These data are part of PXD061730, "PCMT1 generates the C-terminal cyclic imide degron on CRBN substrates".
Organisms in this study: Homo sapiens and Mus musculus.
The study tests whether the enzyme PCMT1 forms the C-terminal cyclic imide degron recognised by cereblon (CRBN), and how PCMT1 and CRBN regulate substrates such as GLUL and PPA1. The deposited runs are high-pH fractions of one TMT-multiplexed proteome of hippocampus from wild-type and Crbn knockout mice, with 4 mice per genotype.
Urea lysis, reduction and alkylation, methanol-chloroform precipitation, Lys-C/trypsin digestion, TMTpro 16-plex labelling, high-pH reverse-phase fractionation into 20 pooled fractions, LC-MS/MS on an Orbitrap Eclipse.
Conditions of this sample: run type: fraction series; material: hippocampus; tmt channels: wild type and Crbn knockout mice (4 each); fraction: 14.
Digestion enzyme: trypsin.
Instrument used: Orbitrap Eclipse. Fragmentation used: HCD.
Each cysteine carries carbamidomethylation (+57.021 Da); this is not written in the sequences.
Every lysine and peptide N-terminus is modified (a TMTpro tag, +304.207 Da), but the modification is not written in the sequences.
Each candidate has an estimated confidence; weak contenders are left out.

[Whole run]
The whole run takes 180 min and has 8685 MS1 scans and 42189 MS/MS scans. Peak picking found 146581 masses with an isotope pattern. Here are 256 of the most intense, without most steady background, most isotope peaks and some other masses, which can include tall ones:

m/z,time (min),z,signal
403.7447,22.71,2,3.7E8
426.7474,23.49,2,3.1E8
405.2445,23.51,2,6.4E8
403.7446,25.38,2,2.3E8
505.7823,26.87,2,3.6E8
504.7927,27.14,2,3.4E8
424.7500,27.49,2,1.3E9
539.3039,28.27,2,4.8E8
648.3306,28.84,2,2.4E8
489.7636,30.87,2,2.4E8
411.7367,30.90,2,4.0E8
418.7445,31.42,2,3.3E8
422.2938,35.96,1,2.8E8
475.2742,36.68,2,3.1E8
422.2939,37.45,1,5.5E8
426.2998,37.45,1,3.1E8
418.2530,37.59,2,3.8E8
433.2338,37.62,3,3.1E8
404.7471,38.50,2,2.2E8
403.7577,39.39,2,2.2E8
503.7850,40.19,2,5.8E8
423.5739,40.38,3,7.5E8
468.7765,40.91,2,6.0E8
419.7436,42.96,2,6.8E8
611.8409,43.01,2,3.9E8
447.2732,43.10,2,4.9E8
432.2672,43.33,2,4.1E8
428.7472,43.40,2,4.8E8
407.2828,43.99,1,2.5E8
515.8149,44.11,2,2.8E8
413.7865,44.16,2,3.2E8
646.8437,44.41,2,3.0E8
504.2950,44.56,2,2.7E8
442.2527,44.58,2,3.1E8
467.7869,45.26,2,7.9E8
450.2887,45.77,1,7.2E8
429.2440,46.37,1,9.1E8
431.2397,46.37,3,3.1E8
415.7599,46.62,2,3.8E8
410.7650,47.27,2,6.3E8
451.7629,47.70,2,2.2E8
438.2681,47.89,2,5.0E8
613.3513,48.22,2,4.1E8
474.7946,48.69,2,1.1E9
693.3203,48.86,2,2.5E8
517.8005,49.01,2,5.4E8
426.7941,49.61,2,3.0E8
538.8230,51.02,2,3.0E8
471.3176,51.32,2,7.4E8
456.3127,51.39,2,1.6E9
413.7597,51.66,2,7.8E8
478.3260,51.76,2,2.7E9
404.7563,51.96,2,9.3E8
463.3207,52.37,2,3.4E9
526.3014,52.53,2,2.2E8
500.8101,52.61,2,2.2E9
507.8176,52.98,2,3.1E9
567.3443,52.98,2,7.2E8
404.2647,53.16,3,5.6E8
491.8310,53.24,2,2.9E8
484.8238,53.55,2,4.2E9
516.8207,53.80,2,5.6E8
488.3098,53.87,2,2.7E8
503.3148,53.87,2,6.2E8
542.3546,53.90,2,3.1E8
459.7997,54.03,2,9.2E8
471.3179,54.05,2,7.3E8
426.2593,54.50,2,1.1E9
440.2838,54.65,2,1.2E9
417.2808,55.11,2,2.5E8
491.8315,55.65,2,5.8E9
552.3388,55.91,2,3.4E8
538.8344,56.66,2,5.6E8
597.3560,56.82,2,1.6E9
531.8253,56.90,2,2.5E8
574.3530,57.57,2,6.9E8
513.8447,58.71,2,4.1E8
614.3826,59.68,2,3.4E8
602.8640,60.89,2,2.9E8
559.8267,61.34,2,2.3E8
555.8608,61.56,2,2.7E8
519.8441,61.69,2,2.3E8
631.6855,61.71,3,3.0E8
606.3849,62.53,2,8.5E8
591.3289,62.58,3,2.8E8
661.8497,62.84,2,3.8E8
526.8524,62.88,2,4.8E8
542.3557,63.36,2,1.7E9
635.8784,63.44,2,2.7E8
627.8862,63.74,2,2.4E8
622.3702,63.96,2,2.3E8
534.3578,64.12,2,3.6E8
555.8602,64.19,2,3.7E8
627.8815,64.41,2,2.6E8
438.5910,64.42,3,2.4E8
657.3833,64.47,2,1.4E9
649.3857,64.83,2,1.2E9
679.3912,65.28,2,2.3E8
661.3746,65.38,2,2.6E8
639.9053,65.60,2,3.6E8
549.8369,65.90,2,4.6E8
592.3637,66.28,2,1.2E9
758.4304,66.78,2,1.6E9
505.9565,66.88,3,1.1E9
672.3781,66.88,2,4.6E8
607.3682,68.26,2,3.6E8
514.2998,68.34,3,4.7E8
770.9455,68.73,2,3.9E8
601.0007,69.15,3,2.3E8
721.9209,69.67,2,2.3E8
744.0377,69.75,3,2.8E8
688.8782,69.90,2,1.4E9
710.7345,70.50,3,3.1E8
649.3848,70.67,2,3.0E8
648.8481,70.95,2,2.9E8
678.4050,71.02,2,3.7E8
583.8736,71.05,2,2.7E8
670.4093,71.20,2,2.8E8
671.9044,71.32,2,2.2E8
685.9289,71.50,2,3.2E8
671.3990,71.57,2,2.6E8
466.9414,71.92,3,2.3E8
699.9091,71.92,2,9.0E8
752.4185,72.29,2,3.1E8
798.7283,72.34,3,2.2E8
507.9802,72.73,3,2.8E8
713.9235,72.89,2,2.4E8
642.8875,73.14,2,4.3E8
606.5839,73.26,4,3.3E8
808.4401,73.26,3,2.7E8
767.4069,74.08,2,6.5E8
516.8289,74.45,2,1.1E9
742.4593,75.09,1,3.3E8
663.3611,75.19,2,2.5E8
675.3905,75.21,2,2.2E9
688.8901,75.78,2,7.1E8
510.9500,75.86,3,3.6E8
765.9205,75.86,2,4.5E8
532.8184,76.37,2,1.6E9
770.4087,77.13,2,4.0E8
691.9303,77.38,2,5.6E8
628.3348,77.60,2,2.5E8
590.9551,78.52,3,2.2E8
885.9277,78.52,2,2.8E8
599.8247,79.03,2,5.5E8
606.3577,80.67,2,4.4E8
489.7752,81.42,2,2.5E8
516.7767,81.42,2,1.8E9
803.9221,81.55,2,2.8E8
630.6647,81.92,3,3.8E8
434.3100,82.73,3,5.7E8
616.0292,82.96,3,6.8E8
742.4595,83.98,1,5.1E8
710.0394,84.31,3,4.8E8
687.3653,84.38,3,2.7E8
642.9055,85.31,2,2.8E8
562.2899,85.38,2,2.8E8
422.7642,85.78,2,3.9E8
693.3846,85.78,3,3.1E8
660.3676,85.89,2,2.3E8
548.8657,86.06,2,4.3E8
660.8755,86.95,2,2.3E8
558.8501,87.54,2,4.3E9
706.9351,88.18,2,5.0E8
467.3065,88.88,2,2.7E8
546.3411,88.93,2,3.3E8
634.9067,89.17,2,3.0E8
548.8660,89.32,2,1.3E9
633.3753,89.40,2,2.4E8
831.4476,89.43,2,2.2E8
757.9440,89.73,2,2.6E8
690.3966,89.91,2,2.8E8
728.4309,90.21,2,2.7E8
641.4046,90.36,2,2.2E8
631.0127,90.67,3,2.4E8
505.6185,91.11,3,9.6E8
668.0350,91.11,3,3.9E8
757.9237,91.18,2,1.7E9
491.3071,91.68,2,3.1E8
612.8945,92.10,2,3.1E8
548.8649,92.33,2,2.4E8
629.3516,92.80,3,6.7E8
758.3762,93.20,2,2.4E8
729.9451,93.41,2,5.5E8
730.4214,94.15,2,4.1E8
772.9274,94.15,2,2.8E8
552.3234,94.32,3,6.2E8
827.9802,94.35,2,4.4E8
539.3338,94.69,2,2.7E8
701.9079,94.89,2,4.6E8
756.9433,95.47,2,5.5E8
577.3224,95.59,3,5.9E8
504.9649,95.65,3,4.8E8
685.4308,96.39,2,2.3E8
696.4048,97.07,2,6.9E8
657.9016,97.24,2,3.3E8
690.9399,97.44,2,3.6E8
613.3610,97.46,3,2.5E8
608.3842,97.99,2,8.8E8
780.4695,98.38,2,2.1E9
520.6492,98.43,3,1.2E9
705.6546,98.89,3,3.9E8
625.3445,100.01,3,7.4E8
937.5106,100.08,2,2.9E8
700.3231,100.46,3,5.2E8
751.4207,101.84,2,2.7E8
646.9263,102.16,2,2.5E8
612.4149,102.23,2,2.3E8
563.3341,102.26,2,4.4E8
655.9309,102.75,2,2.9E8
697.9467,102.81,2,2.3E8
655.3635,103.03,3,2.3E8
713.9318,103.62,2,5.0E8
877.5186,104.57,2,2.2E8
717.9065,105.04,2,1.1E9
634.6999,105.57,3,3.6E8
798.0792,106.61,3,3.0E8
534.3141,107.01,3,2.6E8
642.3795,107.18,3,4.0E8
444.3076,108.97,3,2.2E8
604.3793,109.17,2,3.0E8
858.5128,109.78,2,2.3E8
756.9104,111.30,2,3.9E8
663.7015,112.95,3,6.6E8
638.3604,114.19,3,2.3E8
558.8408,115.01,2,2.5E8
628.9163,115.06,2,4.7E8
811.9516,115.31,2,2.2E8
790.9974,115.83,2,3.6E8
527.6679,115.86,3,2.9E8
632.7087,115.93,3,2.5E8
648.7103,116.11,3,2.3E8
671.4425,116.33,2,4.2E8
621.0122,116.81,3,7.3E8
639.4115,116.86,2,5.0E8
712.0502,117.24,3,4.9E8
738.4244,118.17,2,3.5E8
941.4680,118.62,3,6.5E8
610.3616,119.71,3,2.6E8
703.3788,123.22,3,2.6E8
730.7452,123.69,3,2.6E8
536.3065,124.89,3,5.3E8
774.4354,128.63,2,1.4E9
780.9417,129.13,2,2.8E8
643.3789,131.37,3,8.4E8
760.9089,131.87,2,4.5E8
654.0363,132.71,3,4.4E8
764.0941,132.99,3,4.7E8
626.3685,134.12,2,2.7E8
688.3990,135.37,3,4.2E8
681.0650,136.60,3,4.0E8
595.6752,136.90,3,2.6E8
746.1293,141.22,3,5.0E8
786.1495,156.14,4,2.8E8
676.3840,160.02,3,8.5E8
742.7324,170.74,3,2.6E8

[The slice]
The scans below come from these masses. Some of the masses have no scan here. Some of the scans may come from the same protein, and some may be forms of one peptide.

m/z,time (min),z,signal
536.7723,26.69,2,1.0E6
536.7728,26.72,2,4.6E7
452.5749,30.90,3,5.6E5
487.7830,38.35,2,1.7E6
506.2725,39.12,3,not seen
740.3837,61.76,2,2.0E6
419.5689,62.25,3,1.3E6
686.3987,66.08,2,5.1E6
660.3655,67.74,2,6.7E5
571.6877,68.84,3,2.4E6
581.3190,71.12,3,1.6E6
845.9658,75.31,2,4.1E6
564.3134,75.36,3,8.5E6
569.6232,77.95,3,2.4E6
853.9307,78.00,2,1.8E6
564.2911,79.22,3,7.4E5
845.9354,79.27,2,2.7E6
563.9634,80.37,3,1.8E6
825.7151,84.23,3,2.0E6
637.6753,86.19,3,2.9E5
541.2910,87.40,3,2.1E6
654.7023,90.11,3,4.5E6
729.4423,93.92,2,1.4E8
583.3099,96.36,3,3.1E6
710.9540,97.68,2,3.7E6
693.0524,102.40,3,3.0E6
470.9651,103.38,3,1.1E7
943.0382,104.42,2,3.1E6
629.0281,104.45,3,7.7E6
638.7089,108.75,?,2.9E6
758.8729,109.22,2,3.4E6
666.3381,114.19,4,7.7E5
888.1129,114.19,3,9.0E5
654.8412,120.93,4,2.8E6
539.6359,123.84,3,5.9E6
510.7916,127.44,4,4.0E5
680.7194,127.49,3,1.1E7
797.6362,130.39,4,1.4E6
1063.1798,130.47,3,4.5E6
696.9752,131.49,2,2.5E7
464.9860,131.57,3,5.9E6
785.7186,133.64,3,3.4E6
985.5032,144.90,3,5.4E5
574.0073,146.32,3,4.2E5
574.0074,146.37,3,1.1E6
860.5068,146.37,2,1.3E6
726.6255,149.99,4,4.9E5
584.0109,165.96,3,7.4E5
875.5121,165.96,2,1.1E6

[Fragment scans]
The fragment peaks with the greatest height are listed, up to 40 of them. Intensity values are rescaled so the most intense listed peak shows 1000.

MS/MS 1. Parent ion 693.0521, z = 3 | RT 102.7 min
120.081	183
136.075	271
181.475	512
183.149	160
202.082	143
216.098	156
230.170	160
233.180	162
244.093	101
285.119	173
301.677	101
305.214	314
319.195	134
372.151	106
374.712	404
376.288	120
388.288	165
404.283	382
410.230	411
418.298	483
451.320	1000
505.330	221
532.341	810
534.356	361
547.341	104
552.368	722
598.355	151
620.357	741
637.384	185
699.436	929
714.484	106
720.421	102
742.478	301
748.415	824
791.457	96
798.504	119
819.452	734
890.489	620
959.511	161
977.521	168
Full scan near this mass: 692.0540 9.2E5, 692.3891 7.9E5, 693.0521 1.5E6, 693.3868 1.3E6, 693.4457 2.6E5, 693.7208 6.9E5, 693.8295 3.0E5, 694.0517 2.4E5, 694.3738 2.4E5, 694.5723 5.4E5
Assigned peaks: 120.081 = immonium F | 202.082 = int. NS | 216.098 = int. TN | 244.093 = int. DQ | 305.214 = tag ion | 418.298 = b1+ | 451.320 = y1+ | 505.330 = b2+ | 534.356 = y2-H2O+ | 552.368 = y2+ | 620.357 = b3+ | 699.436 = y3+ | 720.421 = a4+ | 748.415 = b4+ | 791.457 = a5+ | 798.504 = y4+ | 819.452 = b5+ | 890.489 = b6+ | 959.511 = b7-H2O+ | 977.521 = b7+
Ranked matches:
#1 LSDQAASTNSVFTK, 0.99

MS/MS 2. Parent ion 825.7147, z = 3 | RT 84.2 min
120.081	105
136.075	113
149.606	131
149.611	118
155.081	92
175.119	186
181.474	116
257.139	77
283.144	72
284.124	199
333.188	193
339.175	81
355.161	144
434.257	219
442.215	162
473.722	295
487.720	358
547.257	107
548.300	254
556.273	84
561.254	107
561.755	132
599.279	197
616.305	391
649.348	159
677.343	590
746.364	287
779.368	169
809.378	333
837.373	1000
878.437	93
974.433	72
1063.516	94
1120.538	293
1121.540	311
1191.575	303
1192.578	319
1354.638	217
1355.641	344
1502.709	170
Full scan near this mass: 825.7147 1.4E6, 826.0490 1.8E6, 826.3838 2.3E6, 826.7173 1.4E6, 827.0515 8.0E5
Assigned peaks: 120.081 = immonium F | 136.075 = immonium Y | 155.081 = int. PG | 175.119 = y1+ | 284.124 = int. PGE | 333.188 = y3+ | 355.161 = int. PGEA | 434.257 = b1+ | 487.720 = b5++ | 548.300 = b2+ | 561.254 = b6++ | 561.755 = b6++ iso1 | 599.279 = y6-NH3+ | 616.305 = y6+ | 649.348 = a3+ | 677.343 = b3+ | 779.368 = y7+ | 809.378 = a4+ | 837.373 = b4+ | 878.437 = y8+ | 974.433 = b5+ | 1063.516 = y10+ | 1120.538 = y11+ | 1121.540 = y11+ iso1 | 1191.575 = y12+ | 1192.578 = y12+ iso1 | 1354.638 = y13+ | 1355.641 = y13+ iso1
Ranked matches:
#1 ENECHFYAGGQVYPGEASR, 0.99

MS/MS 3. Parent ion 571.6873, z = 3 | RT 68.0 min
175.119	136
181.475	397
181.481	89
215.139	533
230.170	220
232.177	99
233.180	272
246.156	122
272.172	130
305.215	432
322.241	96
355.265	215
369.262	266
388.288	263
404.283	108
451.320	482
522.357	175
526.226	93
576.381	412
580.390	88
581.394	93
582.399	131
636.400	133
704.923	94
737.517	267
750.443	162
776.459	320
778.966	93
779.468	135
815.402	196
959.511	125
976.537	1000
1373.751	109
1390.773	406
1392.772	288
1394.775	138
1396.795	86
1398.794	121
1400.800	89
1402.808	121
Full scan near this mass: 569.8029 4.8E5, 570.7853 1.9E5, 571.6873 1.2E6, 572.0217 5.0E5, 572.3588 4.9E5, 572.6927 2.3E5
Assigned peaks: 305.215 = tag ion | 369.262 = b1++ | 451.320 = y1+ | 522.357 = y2+ | 526.226 = int. PENNA | 636.400 = y3+ | 737.517 = b1+ | 750.443 = y4+ | 959.511 = y6-NH3+ | 976.537 = y6+
Ranked matches:
#1 KPENNAK, 0.99

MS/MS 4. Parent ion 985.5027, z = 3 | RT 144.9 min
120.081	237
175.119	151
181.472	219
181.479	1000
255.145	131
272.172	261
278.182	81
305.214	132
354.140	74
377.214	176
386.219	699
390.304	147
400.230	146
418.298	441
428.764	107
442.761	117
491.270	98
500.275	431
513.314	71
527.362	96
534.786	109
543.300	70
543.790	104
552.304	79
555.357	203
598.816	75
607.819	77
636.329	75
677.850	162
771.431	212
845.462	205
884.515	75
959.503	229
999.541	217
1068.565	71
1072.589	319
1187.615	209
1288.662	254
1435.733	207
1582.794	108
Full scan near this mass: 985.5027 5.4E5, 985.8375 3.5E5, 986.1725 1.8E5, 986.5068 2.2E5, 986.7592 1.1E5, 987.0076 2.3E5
Assigned peaks: 120.081 = immonium F | 175.119 = y1+ | 255.145 = y2-NH3+ | 272.172 = y2+ | 278.182 = b2++ | 305.214 = tag ion | 354.140 = int. HTD | 377.214 = b4-H2O++ | 386.219 = b4++ | 390.304 = a1+ | 400.230 = y3+ | 418.298 = b1+ | 442.761 = b5++ | 491.270 = b6-H2O++ | 500.275 = b6++ | 513.314 = y4+ | 527.362 = a2+ | 534.786 = b7-H2O++ | 543.790 = b7++ | 555.357 = b2+ | 598.816 = b8-H2O++ | 607.819 = b8++ | 636.329 = b9++ | 677.850 = b10-H2O++ | 771.431 = b4+ | 845.462 = y7+ | 884.515 = b5+ | 959.503 = y8+ | 999.541 = b6+ | 1068.565 = b7-H2O+ | 1072.589 = y9+ | 1187.615 = y10+ | 1288.662 = y11+ | 1435.733 = y12+ | 1582.794 = y13+
Ranked matches:
#1 IHTDIDSQGTFFTDLNGFQIQPR, 0.99

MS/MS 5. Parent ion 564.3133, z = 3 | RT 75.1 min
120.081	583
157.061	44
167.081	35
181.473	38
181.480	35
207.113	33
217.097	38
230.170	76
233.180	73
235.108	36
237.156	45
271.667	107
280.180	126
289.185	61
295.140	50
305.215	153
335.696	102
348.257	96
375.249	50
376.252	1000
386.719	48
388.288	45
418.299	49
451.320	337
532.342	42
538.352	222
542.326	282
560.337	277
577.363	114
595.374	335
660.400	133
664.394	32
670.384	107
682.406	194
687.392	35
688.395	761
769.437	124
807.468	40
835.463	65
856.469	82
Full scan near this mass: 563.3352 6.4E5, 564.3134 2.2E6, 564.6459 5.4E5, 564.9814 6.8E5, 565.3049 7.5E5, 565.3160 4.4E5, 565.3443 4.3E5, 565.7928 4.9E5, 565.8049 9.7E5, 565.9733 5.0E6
Assigned peaks: 120.081 = immonium F | 207.113 = int. FS-CO | 217.097 = int. FS-H2O | 235.108 = int. FS | 289.185 = y3-H2O++ | 305.215 = tag ion | 348.257 = a1+ | 376.252 = b1+ | 451.320 = y1+ | 532.342 = a3+ | 538.352 = y2+ | 542.326 = b3-H2O+ | 560.337 = b3+ | 577.363 = y3-H2O+ | 595.374 = y3+ | 660.400 = a4+ | 664.394 = y4-H2O+ | 670.384 = b4-H2O+ | 682.406 = y4+ | 688.395 = b4+ | 769.437 = y5+ | 807.468 = a5+ | 835.463 = b5+ | 856.469 = y6+
Ranked matches:
#1 APSQFSSSGSK, 0.99

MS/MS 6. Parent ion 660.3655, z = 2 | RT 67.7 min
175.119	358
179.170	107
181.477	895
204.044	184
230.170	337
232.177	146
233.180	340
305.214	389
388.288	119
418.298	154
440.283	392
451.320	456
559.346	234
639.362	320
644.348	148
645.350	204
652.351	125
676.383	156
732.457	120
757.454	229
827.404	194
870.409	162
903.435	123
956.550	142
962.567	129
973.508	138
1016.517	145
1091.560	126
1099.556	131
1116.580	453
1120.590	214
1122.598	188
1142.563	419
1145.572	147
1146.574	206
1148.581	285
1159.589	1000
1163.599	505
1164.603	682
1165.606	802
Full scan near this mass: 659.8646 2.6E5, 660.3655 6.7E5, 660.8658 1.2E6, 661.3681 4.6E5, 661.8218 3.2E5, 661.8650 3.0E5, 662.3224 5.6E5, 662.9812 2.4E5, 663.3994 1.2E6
Assigned peaks: 175.119 = y1+ | 305.214 = tag ion | 418.298 = b1+ | 644.348 = y6+ | 676.383 = b3+ | 757.454 = b4-H2O+
Ranked matches:
#1 LEEVGNQAR, 0.90

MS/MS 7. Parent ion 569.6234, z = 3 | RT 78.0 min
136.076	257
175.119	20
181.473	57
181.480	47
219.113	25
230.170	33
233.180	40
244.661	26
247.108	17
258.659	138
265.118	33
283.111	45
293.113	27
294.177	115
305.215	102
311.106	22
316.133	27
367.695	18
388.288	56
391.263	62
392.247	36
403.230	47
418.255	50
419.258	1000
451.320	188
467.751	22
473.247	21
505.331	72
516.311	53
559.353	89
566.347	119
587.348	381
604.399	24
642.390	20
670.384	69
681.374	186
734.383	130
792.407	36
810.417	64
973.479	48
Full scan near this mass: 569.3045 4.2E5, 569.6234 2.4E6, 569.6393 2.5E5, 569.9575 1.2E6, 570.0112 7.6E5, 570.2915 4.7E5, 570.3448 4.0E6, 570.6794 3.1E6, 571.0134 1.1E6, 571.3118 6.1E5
Assigned peaks: 136.076 = immonium Y | 265.118 = int. YE-CO | 283.111 = int. M[+15.9949]Y-CO | 293.113 = int. YE | 305.215 = tag ion | 311.106 = int. M[+15.9949]Y | 316.133 = int. PAM[+15.9949] | 391.263 = a1+ | 419.258 = b1+ | 451.320 = y1+ | 516.311 = b2+ | 559.353 = a3+ | 566.347 = y2+ | 587.348 = b3+ | 670.384 = b4-CH4SO+ | 681.374 = y3+ | 734.383 = b4+ | 792.407 = y4-H2O+ | 810.417 = y4+ | 973.479 = y5+
Ranked matches:
#1 NPAM[+15.9949]YEN[+0.9840]DK, 0.99

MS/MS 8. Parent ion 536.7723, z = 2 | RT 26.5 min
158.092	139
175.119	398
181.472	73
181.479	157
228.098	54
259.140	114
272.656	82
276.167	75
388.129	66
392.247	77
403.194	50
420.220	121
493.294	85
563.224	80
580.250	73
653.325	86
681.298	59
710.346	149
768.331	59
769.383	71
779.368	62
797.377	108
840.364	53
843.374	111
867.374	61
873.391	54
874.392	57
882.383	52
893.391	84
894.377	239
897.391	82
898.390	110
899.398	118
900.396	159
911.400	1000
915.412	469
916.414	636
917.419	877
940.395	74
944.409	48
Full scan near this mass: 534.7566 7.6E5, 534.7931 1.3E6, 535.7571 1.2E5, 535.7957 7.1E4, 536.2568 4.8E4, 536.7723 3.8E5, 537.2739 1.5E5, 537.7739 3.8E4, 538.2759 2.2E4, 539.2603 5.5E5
Assigned peaks: 158.092 = y1-NH3+ | 175.119 = y1+ | 259.140 = y2-NH3+ | 276.167 = y2+ | 392.247 = b1+ | 403.194 = y4-NH3+ | 420.220 = y4+ | 493.294 = b2+ | 563.224 = y5-NH3+ | 580.250 = y5+ | 653.325 = b3+ | 681.298 = y6+ | 710.346 = b4+ | 769.383 = a5+ | 779.368 = b5-H2O+ | 797.377 = b5+
Ranked matches:
#1 STCGSTR, 0.99

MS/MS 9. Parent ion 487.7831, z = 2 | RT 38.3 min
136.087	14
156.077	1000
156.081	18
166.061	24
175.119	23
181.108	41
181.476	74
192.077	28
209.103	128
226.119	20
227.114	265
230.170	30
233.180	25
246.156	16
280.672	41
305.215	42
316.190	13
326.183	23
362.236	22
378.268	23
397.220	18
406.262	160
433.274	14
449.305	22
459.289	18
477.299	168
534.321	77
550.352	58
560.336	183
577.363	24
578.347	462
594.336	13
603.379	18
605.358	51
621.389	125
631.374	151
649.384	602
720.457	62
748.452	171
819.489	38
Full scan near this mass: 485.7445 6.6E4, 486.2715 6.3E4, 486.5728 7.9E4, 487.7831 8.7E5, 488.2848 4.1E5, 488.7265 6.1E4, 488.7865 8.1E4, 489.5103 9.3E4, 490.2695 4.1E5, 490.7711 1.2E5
Assigned peaks: 156.077 = y1+ | 209.103 = y2-H2O+ | 227.114 = y2+ | 305.215 = tag ion | 326.183 = y3+ | 378.268 = a1+ | 397.220 = y4+ | 406.262 = b1+ | 449.305 = a2+ | 459.289 = b2-H2O+ | 477.299 = b2+ | 550.352 = a3+ | 560.336 = b3-H2O+ | 578.347 = b3+ | 621.389 = a4+ | 631.374 = b4-H2O+ | 649.384 = b4+ | 720.457 = a5+ | 748.452 = b5+ | 819.489 = b6+
Ranked matches:
#1 TATAVAH, 0.99

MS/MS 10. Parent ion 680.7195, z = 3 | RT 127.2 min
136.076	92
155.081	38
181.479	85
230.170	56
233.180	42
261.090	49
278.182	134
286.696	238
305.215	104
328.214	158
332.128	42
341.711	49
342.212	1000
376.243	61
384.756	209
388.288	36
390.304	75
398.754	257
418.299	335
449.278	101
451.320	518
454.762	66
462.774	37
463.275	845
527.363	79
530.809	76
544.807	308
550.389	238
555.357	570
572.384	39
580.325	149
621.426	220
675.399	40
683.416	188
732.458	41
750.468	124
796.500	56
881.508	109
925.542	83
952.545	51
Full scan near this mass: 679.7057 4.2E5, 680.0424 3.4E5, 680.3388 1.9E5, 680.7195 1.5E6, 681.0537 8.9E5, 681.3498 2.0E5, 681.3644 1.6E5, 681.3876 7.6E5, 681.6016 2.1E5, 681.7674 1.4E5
Assigned peaks: 136.076 = immonium Y | 261.090 = int. ME | 278.182 = b2++ | 305.215 = tag ion | 332.128 = int. AME | 342.212 = b3++ | 390.304 = a1+ | 398.754 = b4++ | 418.299 = b1+ | 451.320 = y1+ | 454.762 = b5-NH3++ | 463.275 = b5++ | 527.363 = a2+ | 544.807 = b6++ | 550.389 = y2+ | 555.357 = b2+ | 580.325 = b7++ | 621.426 = y3+ | 683.416 = b3+ | 732.458 = y4-H2O+ | 750.468 = y4+ | 796.500 = b4+ | 881.508 = y5+ | 925.542 = b5+ | 952.545 = y6+
Ranked matches:
#1 IHQIEYAMEAVK, 0.99

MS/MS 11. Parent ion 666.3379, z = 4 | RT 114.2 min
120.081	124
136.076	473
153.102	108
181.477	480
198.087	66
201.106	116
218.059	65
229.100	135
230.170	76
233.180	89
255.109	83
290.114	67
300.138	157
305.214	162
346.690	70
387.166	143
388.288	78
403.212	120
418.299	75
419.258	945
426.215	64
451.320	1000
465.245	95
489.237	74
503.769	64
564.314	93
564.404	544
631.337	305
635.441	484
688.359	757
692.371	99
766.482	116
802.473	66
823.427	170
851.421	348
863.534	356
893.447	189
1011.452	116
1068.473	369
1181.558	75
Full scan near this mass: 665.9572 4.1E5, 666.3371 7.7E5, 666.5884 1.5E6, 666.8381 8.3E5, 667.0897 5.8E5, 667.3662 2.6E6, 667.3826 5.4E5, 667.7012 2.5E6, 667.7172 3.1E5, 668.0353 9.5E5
Assigned peaks: 136.076 = immonium Y | 201.106 = int. PM-CO | 218.059 = int. CG | 229.100 = int. PM | 300.138 = int. PMA | 305.214 = tag ion | 419.258 = b1+ | 451.320 = y1+ | 503.769 = y6-NH3++ | 564.404 = y2+ | 631.337 = b3+ | 635.441 = y3+ | 688.359 = b4+ | 766.482 = y4+ | 823.427 = a5+ | 851.421 = b5+ | 863.534 = y5+ | 1011.452 = b6+ | 1068.473 = b7+ | 1181.558 = b8+
Ranked matches:
#1 NPDGYCGLGGTGVSCPMAIK, 0.99

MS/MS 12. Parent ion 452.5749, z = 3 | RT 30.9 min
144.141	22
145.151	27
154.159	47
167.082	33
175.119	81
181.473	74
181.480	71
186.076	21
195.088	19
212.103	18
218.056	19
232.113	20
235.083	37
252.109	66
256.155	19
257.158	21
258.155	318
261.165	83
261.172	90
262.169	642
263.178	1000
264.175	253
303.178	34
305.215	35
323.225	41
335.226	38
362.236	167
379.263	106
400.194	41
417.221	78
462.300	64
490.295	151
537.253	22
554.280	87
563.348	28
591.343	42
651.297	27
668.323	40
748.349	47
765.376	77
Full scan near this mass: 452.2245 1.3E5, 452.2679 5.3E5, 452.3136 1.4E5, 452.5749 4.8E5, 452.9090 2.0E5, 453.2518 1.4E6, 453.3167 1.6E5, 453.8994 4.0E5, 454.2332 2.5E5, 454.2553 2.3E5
Assigned peaks: 175.119 = y1+ | 303.178 = y2+ | 305.215 = tag ion | 362.236 = b1+ | 400.194 = y3-NH3+ | 417.221 = y3+ | 462.300 = a2+ | 490.295 = b2+ | 537.253 = y4-NH3+ | 554.280 = y4+ | 563.348 = a3+ | 591.343 = b3+ | 651.297 = y5-NH3+ | 668.323 = y5+ | 748.349 = y6-NH3+ | 765.376 = y6+
Ranked matches:
#1 GQTPNHNQR, 0.99

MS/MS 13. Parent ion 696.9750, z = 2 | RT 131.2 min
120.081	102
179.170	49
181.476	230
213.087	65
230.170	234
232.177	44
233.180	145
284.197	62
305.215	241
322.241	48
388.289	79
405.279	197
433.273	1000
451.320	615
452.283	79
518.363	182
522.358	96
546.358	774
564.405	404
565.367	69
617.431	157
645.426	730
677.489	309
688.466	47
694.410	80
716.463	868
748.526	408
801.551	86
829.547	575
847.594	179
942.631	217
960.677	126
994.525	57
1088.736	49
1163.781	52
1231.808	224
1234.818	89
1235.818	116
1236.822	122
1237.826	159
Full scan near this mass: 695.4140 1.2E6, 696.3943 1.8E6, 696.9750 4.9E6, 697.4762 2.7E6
Assigned peaks: 284.197 = int. LVA | 305.215 = tag ion | 405.279 = a1+ | 433.273 = b1+ | 451.320 = y1+ | 518.363 = a2+ | 546.358 = b2+ | 564.405 = y2+ | 617.431 = a3+ | 645.426 = b3+ | 677.489 = y3+ | 688.466 = p-NH3++ | 716.463 = b4+ | 748.526 = y4+ | 801.551 = a5+ | 829.547 = b5+ | 847.594 = y5+ | 942.631 = b6+ | 960.677 = y6+
Ranked matches:
#1 QLVALLK, 0.85
#2 QLVAILK, 0.15

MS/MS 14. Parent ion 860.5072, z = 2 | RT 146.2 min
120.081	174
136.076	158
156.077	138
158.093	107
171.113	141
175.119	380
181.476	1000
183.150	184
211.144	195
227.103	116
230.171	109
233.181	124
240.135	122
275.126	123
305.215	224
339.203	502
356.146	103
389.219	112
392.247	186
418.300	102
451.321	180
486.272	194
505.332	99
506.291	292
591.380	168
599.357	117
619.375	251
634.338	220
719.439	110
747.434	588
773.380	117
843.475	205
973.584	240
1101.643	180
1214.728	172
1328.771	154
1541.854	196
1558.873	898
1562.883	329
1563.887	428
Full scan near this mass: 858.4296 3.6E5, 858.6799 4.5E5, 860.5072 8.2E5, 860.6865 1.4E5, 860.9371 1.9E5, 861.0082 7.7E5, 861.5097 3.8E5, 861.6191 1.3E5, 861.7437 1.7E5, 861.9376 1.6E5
Assigned peaks: 120.081 = immonium F | 158.093 = y1-NH3+ | 175.119 = y1+ | 305.215 = tag ion | 339.203 = int. QLP | 389.219 = int. LQF | 392.247 = b1+ | 486.272 = int. PLQF | 506.291 = b2+ | 591.380 = a3+ | 599.357 = y10-NH3++ | 619.375 = b3+ | 719.439 = a4+ | 747.434 = b4+ | 973.584 = y8+ | 1101.643 = y9+ | 1214.728 = y10+ | 1328.771 = y11+
Ranked matches:
#1 SNLQLPLQFLSR, 0.90

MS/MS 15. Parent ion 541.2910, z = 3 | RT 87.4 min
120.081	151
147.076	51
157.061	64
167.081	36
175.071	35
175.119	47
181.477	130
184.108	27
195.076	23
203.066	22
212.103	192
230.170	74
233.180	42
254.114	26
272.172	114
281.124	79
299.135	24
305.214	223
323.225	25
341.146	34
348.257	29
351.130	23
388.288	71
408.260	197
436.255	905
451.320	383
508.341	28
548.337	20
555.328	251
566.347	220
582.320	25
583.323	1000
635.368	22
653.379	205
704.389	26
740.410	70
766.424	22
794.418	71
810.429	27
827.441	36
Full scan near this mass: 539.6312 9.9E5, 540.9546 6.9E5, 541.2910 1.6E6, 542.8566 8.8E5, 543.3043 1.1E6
Assigned peaks: 120.081 = immonium F | 147.076 = int. SS-CO | 157.061 = int. SS-H2O | 175.071 = int. SS | 184.108 = int. PN-CO | 203.066 = int. SD | 212.103 = int. PN | 281.124 = int. PNS-H2O | 299.135 = int. PNS | 305.214 = tag ion | 408.260 = a1+ | 436.255 = b1+ | 451.320 = y1+ | 548.337 = y2-H2O+ | 555.328 = a2+ | 566.347 = y2+ | 583.323 = b2+ | 635.368 = y3-H2O+ | 653.379 = y3+ | 740.410 = y4+ | 766.424 = a4+ | 794.418 = b4+ | 827.441 = y5+
Ranked matches:
#1 MFPNSSSDK selected as M+1, 0.99

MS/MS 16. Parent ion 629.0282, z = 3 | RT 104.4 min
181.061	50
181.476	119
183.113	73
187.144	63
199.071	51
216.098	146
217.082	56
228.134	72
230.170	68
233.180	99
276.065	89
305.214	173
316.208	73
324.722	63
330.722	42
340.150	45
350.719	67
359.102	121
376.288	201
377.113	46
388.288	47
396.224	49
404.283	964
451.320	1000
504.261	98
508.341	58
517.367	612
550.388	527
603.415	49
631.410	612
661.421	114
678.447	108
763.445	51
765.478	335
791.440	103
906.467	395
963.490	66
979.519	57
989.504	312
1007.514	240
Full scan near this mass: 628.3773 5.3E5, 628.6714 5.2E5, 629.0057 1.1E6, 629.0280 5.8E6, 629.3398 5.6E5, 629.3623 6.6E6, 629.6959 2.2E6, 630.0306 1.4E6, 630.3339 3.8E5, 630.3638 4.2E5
Assigned peaks: 199.071 = int. DT-H2O | 216.098 = int. SQ | 217.082 = int. DT | 228.134 = int. LN | 276.065 = int. CD | 305.214 = tag ion | 359.102 = int. CDT-H2O | 376.288 = a1+ | 377.113 = int. CDT | 404.283 = b1+ | 451.320 = y1+ | 517.367 = b2+ | 550.388 = y2+ | 603.415 = a3+ | 631.410 = b3+ | 661.421 = y3-NH3+ | 678.447 = y3+ | 763.445 = a4+ | 765.478 = y4+ | 791.440 = b4+ | 906.467 = b5+ | 979.519 = a6+ | 989.504 = b6-H2O+ | 1007.514 = b6+
Ranked matches:
#1 VLNCDTISQVK, 0.99

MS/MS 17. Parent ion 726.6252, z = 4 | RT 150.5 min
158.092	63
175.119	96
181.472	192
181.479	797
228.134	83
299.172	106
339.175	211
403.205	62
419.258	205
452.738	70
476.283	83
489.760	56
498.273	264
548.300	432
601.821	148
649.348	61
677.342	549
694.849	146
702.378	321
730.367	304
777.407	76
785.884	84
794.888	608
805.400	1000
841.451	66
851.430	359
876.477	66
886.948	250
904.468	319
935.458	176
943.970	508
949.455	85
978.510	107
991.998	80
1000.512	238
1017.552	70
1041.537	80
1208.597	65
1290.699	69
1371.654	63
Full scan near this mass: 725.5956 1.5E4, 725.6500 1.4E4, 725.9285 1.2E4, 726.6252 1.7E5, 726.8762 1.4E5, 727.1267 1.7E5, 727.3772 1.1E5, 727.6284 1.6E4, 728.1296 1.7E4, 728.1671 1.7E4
Assigned peaks: 158.092 = y1-NH3+ | 175.119 = y1+ | 228.134 = int. QV | 299.172 = int. LNA | 419.258 = b1+ | 476.283 = y4+ | 489.760 = y8-NH3++ | 498.273 = y8++ | 548.300 = b2+ | 649.348 = a3+ | 677.342 = b3+ | 694.849 = y11++ | 702.378 = y6+ | 730.367 = y12++ | 777.407 = a4+ | 785.884 = y13-H2O++ | 794.888 = y13++ | 805.400 = b4+ | 841.451 = y7-NH3+ | 851.430 = y14++ | 876.477 = a5+ | 886.948 = y15++ | 904.468 = b5+ | 935.458 = y16-NH3++ | 943.970 = y16++ | 978.510 = y8-NH3+ | 991.998 = y17-NH3++ | 1000.512 = y17++ | 1017.552 = b6+ | 1041.537 = y18-NH3++ | 1208.597 = y10-NH3+ | 1371.654 = y11-NH3+
Ranked matches:
#1 NEEQVLNAIEAYTEHRPEITSR, 0.99

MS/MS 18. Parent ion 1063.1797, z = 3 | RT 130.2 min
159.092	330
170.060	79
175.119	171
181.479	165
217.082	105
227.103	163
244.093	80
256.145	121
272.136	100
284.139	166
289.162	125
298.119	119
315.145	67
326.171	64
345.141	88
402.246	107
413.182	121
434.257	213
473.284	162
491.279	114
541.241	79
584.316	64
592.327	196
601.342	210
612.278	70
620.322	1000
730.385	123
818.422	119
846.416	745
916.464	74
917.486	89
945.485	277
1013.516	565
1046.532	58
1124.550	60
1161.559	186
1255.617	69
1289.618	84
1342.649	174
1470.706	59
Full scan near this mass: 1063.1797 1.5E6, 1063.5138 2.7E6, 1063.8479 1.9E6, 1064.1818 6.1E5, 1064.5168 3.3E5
Assigned peaks: 159.092 = immonium W | 175.119 = y1+ | 217.082 = int. TD | 227.103 = int. EP | 244.093 = int. DQ | 256.145 = int. PW-CO | 272.136 = y2-NH3+ | 284.139 = int. PW | 289.162 = y2+ | 315.145 = int. WQ | 326.171 = int. PEV | 345.141 = int. TDQ | 402.246 = y3+ | 413.182 = int. PWE | 434.257 = b1+ | 473.284 = y4+ | 491.279 = b2+ | 541.241 = int. QPWE | 584.316 = y5-NH3+ | 592.327 = a3+ | 601.342 = y5+ | 612.278 = int. PWEQA | 620.322 = b3+ | 730.385 = y6+ | 818.422 = a5+ | 846.416 = b5+ | 916.464 = y7+ | 917.486 = a6+ | 945.485 = b6+ | 1013.516 = y8+ | 1046.532 = b7+ | 1124.550 = y9-NH3+ | 1161.559 = b8+ | 1255.617 = y10+ | 1289.618 = b9+ | 1342.649 = y11+ | 1470.706 = y12+
Ranked matches:
#1 EGEPEVTDQLEWQSNQPWEQALNR, 0.99

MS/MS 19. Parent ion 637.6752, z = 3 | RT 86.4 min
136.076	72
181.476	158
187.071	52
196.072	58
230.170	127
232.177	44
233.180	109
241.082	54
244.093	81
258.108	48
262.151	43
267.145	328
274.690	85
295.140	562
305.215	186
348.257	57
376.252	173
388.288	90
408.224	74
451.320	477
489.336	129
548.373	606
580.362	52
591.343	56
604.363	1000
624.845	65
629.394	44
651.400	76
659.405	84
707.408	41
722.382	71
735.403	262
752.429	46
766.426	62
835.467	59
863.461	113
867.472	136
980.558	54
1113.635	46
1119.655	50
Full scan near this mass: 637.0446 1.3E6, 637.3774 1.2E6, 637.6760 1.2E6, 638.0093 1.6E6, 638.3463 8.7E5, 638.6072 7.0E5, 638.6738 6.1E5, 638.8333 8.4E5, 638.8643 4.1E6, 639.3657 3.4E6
Assigned peaks: 187.071 = int. EG | 244.093 = int. DQ | 258.108 = int. QE | 274.690 = y2++ | 305.215 = tag ion | 348.257 = a1+ | 376.252 = b1+ | 451.320 = y1+ | 489.336 = b2+ | 548.373 = y2+ | 604.363 = b3+ | 659.405 = y3-NH3+ | 707.408 = a4+ | 735.403 = b4+ | 835.467 = a5+ | 863.461 = b5+
Ranked matches:
#1 ALDMQEGADQPK, 0.99

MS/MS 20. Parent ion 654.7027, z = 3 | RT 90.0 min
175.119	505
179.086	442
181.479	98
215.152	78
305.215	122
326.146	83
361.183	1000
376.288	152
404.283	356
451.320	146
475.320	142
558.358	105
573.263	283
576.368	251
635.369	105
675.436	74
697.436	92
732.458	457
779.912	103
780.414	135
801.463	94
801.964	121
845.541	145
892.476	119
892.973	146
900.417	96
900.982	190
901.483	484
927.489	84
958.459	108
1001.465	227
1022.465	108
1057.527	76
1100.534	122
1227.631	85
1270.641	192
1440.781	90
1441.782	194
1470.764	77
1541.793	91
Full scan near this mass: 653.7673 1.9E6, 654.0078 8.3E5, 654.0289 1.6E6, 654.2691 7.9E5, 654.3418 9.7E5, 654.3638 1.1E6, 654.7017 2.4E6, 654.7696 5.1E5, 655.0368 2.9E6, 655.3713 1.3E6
Assigned peaks: 175.119 = y1+ | 305.215 = tag ion | 361.183 = y3+ | 376.288 = a1+ | 404.283 = b1+ | 475.320 = b2+ | 558.358 = b3-H2O+ | 573.263 = y5+ | 576.368 = b3+ | 675.436 = b4+ | 732.458 = b5+ | 779.912 = y15++ | 780.414 = y15++ iso1 | 801.463 = b13++ | 801.964 = b13++ iso1 | 845.541 = b6+ | 900.417 = y8-NH3+ | 1001.465 = y9-NH3+ | 1100.534 = y10-NH3+ | 1270.641 = y12-NH3+ | 1470.764 = y14-NH3+ | 1541.793 = y15-NH3+
Ranked matches:
#1 VATVGLVTSTRPDGER, 0.99

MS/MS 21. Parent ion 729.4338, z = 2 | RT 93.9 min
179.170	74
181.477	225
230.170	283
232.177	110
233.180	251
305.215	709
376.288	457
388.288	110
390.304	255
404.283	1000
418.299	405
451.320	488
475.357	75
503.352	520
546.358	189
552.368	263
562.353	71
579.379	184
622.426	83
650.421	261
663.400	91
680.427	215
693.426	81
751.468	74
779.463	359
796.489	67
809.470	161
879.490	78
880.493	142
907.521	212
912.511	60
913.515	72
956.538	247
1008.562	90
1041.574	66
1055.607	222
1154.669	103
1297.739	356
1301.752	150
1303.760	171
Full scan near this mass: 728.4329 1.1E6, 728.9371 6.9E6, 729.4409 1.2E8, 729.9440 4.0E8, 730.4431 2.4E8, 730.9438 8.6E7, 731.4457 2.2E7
Assigned peaks: 305.215 = tag ion | 390.304 = a1+ | 418.299 = b1+ | 451.320 = y1+ | 546.358 = b2+ | 562.353 = y2-NH3+ | 579.379 = y2+ | 693.426 = b3+ | 879.490 = b5+ | 912.511 = y5+
Ranked matches:
#1 IQFADQK, 0.98

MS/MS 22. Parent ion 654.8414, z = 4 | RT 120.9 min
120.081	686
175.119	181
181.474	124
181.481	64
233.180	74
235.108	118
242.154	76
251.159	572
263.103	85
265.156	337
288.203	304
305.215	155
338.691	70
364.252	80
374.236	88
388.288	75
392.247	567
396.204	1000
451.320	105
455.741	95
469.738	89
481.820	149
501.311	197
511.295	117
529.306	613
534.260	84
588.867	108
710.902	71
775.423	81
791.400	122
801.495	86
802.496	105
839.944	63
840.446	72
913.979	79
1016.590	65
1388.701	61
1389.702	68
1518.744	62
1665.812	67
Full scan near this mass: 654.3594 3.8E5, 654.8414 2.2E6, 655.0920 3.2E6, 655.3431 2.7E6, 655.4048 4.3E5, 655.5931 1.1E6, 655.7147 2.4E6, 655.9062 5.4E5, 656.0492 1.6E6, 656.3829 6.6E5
Assigned peaks: 120.081 = immonium F | 175.119 = y1+ | 235.108 = int. FD-CO | 263.103 = int. FD | 265.156 = b2++ | 288.203 = y2+ | 305.215 = tag ion | 338.691 = b3++ | 364.252 = a1+ | 392.247 = b1+ | 396.204 = b4++ | 469.738 = b5++ | 481.820 = y5++ | 501.311 = a2+ | 511.295 = b2-H2O+ | 529.306 = b2+ | 534.260 = b6++ | 588.867 = y7++ | 710.902 = y9++ | 775.423 = y10++ | 791.400 = b4+ | 839.944 = y11++ | 840.446 = y11++ iso1
Ranked matches:
#1 SHFDFEEEDVDKLEIR, 0.99

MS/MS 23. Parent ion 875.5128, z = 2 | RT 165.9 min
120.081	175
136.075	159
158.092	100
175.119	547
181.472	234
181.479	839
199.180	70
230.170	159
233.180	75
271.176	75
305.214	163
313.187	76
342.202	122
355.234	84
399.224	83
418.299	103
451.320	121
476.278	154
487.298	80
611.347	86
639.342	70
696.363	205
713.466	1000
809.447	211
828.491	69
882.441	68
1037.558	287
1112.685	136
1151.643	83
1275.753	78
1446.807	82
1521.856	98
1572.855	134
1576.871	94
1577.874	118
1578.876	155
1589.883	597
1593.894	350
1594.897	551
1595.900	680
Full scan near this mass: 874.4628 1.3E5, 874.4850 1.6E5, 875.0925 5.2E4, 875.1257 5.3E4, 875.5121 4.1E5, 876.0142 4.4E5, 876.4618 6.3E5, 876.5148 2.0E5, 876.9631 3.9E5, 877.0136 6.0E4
Assigned peaks: 136.075 = immonium Y | 158.092 = y1-NH3+ | 175.119 = y1+ | 271.176 = y2-NH3+ | 305.214 = tag ion | 313.187 = int. IQA | 342.202 = int. LLD | 355.234 = int. LIQ | 399.224 = int. GLLD | 476.278 = b2+ | 487.298 = y4+ | 611.347 = a3+ | 639.342 = b3+ | 696.363 = b4+ | 713.466 = y6+ | 809.447 = b5+ | 828.491 = y7+ | 1037.558 = b7+
Ranked matches:
#1 GNYGLLDLIQALR, 0.99

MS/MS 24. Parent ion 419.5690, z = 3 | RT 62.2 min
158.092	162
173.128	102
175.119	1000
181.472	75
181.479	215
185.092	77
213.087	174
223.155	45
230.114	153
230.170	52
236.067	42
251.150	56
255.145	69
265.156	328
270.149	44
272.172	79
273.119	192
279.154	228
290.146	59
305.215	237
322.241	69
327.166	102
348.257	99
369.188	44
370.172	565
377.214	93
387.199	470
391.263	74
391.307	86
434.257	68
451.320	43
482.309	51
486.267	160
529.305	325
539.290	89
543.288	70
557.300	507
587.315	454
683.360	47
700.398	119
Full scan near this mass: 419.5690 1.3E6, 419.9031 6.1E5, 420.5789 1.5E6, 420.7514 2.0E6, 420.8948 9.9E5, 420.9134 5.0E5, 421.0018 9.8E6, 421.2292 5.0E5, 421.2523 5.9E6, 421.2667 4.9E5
Assigned peaks: 158.092 = y1-NH3+ | 175.119 = y1+ | 185.092 = int. PD-CO | 213.087 = int. PD | 223.155 = int. HL-CO | 251.150 = int. HL | 270.149 = b2-H2O++ | 273.119 = y2-NH3+ | 279.154 = b2++ | 290.146 = y2+ | 305.215 = tag ion | 369.188 = y3-H2O+ | 370.172 = y3-NH3+ | 377.214 = b4-H2O++ | 387.199 = y3+ | 486.267 = y4+ | 529.305 = a2+ | 539.290 = b2-H2O+ | 557.300 = b2+ | 587.315 = y5+ | 700.398 = y6+
Ranked matches:
#1 DHLTVPDR, 0.99

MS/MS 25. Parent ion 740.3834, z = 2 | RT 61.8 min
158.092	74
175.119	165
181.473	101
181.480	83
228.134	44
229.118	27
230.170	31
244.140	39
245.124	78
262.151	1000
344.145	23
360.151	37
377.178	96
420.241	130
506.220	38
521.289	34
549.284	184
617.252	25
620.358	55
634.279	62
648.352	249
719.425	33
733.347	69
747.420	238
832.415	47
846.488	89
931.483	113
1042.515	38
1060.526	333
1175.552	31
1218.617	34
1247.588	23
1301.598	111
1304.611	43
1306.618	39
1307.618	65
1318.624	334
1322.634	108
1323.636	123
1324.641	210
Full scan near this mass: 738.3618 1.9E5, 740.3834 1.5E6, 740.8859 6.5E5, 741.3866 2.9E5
Assigned peaks: 158.092 = y1-NH3+ | 175.119 = y1+ | 228.134 = int. VQ | 229.118 = int. EV | 244.140 = y2-H2O+ | 245.124 = y2-NH3+ | 262.151 = y2+ | 360.151 = y3-NH3+ | 377.178 = y3+ | 420.241 = b1+ | 506.220 = y4+ | 521.289 = a2+ | 549.284 = b2+ | 617.252 = y5-NH3+ | 620.358 = a3+ | 634.279 = y5+ | 648.352 = b3+ | 719.425 = a4+ | 733.347 = y6+ | 747.420 = b4+ | 832.415 = y7+ | 846.488 = b5+ | 931.483 = y8+ | 1042.515 = y9-H2O+ | 1060.526 = y9+ | 1218.617 = b8+
Ranked matches:
#1 DEVVVQEDSR, 0.99

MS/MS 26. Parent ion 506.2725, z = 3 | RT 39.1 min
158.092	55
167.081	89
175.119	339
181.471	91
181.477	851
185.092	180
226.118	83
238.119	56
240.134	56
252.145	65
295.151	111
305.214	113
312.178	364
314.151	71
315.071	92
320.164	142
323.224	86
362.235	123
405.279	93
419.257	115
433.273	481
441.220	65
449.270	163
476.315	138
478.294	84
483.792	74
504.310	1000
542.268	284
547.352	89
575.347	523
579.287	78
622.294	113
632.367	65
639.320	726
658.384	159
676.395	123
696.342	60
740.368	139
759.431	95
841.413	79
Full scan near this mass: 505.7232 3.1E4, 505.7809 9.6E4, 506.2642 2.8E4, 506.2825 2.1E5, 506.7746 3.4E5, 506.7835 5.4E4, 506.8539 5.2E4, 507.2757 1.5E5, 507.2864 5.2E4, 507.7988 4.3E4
Assigned peaks: 158.092 = y1-NH3+ | 175.119 = y1+ | 295.151 = y2-NH3+ | 305.214 = tag ion | 312.178 = y2+ | 320.164 = y5++ | 362.235 = b1+ | 405.279 = a2+ | 433.273 = b2+ | 441.220 = y3+ | 476.315 = a3+ | 504.310 = b3+ | 542.268 = y4+ | 547.352 = a4+ | 575.347 = b4+ | 622.294 = y5-NH3+ | 639.320 = y5+ | 658.384 = b5-H2O+ | 676.395 = b5+ | 740.368 = y6+ | 759.431 = b6-H2O+ | 841.413 = y7+
Ranked matches:
#1 GAAATTTPTEHR, 0.99

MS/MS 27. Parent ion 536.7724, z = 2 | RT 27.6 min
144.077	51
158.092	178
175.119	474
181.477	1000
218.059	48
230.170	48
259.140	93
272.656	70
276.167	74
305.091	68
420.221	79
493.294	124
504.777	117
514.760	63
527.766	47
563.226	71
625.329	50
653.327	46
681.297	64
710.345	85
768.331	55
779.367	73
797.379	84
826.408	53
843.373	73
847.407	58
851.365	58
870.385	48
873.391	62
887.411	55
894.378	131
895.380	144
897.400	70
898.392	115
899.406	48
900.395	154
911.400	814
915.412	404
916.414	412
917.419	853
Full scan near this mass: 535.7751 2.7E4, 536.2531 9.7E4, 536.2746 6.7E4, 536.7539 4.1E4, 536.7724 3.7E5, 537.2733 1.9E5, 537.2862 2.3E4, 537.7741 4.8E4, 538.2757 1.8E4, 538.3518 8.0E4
Same precursor as scan 8. Recurring here: that scan's b2+, b3+, b4+, b5+, y1+, y2+, y4+ and y6+.
Assigned peaks: 158.092 = y1-NH3+ | 175.119 = y1+ | 259.140 = y2-NH3+ | 276.167 = y2+ | 305.091 = int. CGS | 420.221 = y4+ | 493.294 = b2+ | 527.766 = p-H2O++ | 563.226 = y5-NH3+ | 625.329 = a3+ | 653.327 = b3+ | 681.297 = y6+ | 710.345 = b4+ | 779.367 = b5-H2O+ | 797.379 = b5+
Ranked matches:
#1 STCGSTR, 0.99

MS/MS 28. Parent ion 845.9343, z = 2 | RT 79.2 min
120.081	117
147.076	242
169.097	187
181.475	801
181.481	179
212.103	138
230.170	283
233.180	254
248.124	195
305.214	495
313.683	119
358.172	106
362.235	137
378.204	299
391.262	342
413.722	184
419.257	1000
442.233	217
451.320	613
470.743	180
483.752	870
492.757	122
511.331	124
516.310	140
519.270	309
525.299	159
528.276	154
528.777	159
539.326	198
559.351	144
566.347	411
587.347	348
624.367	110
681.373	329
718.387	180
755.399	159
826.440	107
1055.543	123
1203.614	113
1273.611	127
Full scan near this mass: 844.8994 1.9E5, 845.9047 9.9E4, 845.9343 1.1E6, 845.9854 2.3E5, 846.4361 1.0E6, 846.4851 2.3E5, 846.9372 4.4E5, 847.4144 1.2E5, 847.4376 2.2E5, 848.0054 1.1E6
Relative to scan 7, this peptide measures about 15.99 Da lighter. Shared peaks include that scan's b1+, b2+, b3+, y1+, y2+ and y3+. Moved by the same mass: scan 7's b4+ to 718.387.
Assigned peaks: 305.214 = tag ion | 391.262 = a1+ | 419.257 = b1+ | 451.320 = y1+ | 516.310 = b2+ | 559.351 = a3+ | 566.347 = y2+ | 587.347 = b3+ | 681.373 = y3+ | 718.387 = b4+
Ranked matches:
#1 NPAMYEN[+0.9840]DK, 0.99

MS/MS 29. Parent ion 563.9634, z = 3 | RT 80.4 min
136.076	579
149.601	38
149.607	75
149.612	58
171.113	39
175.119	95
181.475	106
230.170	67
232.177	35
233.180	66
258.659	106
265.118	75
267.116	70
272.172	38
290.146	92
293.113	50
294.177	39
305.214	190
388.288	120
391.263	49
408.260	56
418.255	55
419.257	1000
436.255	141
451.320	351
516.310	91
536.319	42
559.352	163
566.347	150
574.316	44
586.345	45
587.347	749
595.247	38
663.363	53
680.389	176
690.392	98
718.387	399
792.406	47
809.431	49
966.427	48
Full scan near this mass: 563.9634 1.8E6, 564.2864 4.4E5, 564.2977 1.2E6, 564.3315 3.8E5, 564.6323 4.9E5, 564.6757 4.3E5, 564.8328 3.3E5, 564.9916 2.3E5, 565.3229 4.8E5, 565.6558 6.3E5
Compared with scan 28, the neutral mass is about 0.99 Da lighter. Shared peaks include that scan's b1+, b2+, b3+, b4+, y1+ and y2+. Shifted by that mass: that scan's y3+ to 680.389.
Assigned peaks: 136.076 = immonium Y | 265.118 = int. YE-CO | 293.113 = int. YE | 305.214 = tag ion | 391.263 = a1+ | 419.257 = b1+ | 451.320 = y1+ | 516.310 = b2+ | 559.352 = a3+ | 566.347 = y2+ | 587.347 = b3+ | 663.363 = y3-NH3+ | 680.389 = y3+ | 690.392 = a4+ | 718.387 = b4+ | 792.406 = y4-NH3+ | 809.431 = y4+
Ranked matches:
#1 NPAMYENDK, 0.99

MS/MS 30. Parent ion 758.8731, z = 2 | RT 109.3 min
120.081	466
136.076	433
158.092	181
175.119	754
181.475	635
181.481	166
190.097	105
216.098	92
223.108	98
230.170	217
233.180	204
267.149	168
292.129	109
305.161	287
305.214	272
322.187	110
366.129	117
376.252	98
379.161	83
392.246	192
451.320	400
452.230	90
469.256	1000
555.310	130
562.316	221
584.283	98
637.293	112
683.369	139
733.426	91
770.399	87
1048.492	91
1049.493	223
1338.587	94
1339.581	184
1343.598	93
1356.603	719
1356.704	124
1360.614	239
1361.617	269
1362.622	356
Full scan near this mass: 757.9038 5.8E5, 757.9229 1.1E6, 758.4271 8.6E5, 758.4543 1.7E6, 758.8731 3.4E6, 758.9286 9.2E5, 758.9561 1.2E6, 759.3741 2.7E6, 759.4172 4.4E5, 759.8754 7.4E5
Assigned peaks: 120.081 = immonium F | 136.076 = immonium Y | 158.092 = y1-NH3+ | 175.119 = y1+ | 216.098 = int. QS | 292.129 = int. YQ | 305.161 = y2-NH3+ | 305.214 = tag ion | 322.187 = y2+ | 366.129 = int. SYD | 379.161 = int. YQS | 392.246 = b1+ | 452.230 = y3-NH3+ | 469.256 = y3+ | 555.310 = b2+ | 584.283 = y4+ | 683.369 = b3+ | 770.399 = b4+ | 1048.492 = b6+
Ranked matches:
#1 SYQSYDFFR, 0.99

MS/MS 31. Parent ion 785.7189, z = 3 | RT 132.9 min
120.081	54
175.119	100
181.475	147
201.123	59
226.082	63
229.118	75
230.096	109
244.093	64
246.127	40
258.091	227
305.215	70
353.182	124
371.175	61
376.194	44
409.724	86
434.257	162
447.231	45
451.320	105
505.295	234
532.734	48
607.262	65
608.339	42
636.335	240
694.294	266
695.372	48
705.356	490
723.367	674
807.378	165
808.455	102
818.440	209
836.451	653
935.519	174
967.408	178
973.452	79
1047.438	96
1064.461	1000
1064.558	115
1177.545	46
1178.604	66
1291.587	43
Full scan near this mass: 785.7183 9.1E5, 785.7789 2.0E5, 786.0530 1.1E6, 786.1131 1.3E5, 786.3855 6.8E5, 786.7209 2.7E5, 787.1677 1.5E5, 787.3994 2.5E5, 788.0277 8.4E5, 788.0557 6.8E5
Assigned peaks: 175.119 = y1+ | 201.123 = int. SL | 226.082 = int. EN-H2O | 229.118 = int. VE | 230.096 = int. PC-CO | 244.093 = int. EN | 258.091 = int. PC | 305.215 = tag ion | 371.175 = int. LPC | 376.194 = y3+ | 434.257 = b1+ | 447.231 = y4+ | 505.295 = b2+ | 532.734 = y9++ | 607.262 = y5+ | 608.339 = a3+ | 636.335 = b3+ | 694.294 = y6+ | 695.372 = a4+ | 705.356 = b4-H2O+ | 723.367 = b4+ | 807.378 = y7+ | 808.455 = a5+ | 818.440 = b5-H2O+ | 836.451 = b5+ | 935.519 = b6+ | 967.408 = y8+ | 1047.438 = y9-NH3+ | 1064.461 = y9+ | 1064.558 = b7+ | 1177.545 = y10+ | 1178.604 = b8+ | 1291.587 = y11+
Ranked matches:
#1 EAMSLVENLPCISCASNR, 0.99

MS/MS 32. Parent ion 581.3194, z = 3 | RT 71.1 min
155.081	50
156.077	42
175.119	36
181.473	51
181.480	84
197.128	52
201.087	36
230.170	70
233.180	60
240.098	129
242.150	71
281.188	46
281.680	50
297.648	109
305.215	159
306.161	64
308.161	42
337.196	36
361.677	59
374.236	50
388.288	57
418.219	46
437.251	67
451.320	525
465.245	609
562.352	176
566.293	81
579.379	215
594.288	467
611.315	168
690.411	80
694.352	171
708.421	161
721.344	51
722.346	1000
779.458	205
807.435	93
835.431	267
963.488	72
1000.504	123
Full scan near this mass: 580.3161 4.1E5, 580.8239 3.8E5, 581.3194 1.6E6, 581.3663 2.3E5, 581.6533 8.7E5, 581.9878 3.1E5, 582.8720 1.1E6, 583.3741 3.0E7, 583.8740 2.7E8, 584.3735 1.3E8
Assigned peaks: 201.087 = int. AE | 242.150 = int. QL | 281.680 = y2-NH3++ | 305.215 = tag ion | 437.251 = a1+ | 451.320 = y1+ | 465.245 = b1+ | 562.352 = y2-NH3+ | 566.293 = a2+ | 579.379 = y2+ | 594.288 = b2+ | 690.411 = y3-H2O+ | 694.352 = a3+ | 708.421 = y3+ | 722.346 = b3+ | 779.458 = y4+ | 807.435 = a4+ | 835.431 = b4+ | 963.488 = b5+
Ranked matches:
#1 CEQLQAEQK, 0.99

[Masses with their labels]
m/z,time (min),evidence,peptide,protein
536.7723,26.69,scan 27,STCGSTR,Srgap3
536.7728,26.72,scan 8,STCGSTR,Srgap3
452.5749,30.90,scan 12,GQTPNHNQR,Smpd3
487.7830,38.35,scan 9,TATAVAH,Rps16
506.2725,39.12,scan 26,GAAATTTPTEHR,Wnk1
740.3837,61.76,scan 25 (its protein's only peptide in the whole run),DEVVVQEDSR,N4bp1 (rests on one peptide)
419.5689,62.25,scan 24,DHLTVPDR,Ipcef1
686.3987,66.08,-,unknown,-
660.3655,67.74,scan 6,LEEVGNQAR,Apoe
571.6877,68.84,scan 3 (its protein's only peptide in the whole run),KPENNAK,Cmtm6 (rests on one peptide)
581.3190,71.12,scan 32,CEQLQAEQK,Tax1bp1
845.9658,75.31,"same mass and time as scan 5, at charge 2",APSQFSSSGSK,Ipcef1
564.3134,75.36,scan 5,APSQFSSSGSK,Ipcef1
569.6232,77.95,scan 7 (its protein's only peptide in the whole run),NPAM[+15.9949]YEN[+0.9840]DK,Uqcrq (rests on one peptide)
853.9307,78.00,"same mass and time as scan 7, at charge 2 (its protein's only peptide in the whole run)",NPAM[+15.9949]YEN[+0.9840]DK,Uqcrq (rests on one peptide)
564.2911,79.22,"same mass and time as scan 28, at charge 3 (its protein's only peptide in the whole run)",NPAMYEN[+0.9840]DK,Uqcrq (rests on one peptide)
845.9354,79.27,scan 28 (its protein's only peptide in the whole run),NPAMYEN[+0.9840]DK,Uqcrq (rests on one peptide)
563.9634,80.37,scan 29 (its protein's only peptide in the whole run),NPAMYENDK,Uqcrq (rests on one peptide)
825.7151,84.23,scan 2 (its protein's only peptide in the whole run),ENECHFYAGGQVYPGEASR,Prdx4 (rests on one peptide)
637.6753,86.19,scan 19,ALDMQEGADQPK,Pfkfb2
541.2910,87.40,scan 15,MFPNSSSDK selected as M+1,Srgap3
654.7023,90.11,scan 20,VATVGLVTSTRPDGER,Plxnb2
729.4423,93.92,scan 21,IQFADQK,Ahcyl2
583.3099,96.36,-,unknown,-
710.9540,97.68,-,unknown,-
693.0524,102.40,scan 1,LSDQAASTNSVFTK,Tax1bp1
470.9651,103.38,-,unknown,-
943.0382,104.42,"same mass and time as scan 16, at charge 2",VLNCDTISQVK,Plxnb2
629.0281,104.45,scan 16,VLNCDTISQVK,Plxnb2
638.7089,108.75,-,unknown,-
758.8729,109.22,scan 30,SYQSYDFFR,Pfkfb2
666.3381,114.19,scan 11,NPDGYCGLGGTGVSCPMAIK,Msra
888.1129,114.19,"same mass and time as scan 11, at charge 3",NPDGYCGLGGTGVSCPMAIK,Msra
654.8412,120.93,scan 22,SHFDFEEEDVDKLEIR,Rasa3
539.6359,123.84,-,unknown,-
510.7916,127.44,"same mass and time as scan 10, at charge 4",IHQIEYAMEAVK,Psma1
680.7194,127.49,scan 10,IHQIEYAMEAVK,Psma1
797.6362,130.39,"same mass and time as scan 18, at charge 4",EGEPEVTDQLEWQSNQPWEQALNR,Apoe
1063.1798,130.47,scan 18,EGEPEVTDQLEWQSNQPWEQALNR,Apoe
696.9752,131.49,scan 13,QLVALLK,Epn2 (or a close relative)
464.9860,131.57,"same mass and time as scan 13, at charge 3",QLVALLK,Epn2 (or a close relative)
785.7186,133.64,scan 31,EAMSLVENLPCISCASNR,Plxnb2
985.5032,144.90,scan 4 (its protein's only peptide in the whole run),IHTDIDSQGTFFTDLNGFQIQPR,Man2a2 (rests on one peptide)
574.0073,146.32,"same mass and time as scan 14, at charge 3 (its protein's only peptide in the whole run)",SNLQLPLQFLSR,Npc1 (rests on one peptide)
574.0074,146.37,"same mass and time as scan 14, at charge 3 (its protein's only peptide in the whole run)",SNLQLPLQFLSR,Npc1 (rests on one peptide)
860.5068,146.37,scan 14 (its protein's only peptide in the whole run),SNLQLPLQFLSR,Npc1 (rests on one peptide)
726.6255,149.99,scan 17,NEEQVLNAIEAYTEHRPEITSR,Zer1
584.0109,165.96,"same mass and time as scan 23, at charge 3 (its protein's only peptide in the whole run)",GNYGLLDLIQALR,Nlgn1 (rests on one peptide)
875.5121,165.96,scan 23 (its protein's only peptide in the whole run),GNYGLLDLIQALR,Nlgn1 (rests on one peptide)

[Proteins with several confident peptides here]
- Scans 1 and 32: 2 peptides of Tax1-binding protein 1 homolog (Tax1bp1, Q3UKC1). These scans cover residues 196-204 and 466-479 of its 814 residues.
- Scans 5 and 24: 2 peptides of Interactor protein for cytohesin exchange factors 1 (Ipcef1, Q5DU31). These scans cover residues 179-189 and 259-266 of its 406 residues.
- Scans 6 and 18: 2 peptides of Apolipoprotein E (Apoe, P08226). These scans cover residues 19-42 and 228-236 of its 311 residues.
- Scans 8, 15 and 27: 2 peptides of SLIT-ROBO Rho GTPase-activating protein 3 (Srgap3, Q812A2). These scans cover residues 939-945 and 1087-1095 of its 1099 residues.
- Scans 16, 20 and 31: 3 peptides of Plexin-B2 (Plxnb2, B2RXS4). These scans cover residues 151-166, 619-636 and 1485-1495 of its 1842 residues.
- Scans 19 and 30: 2 peptides of 6-phosphofructo-2-kinase/fructose-2,6-bisphosphatase 2 (Pfkfb2, P70265). These scans cover residues 87-95 and 500-511 of its 519 residues.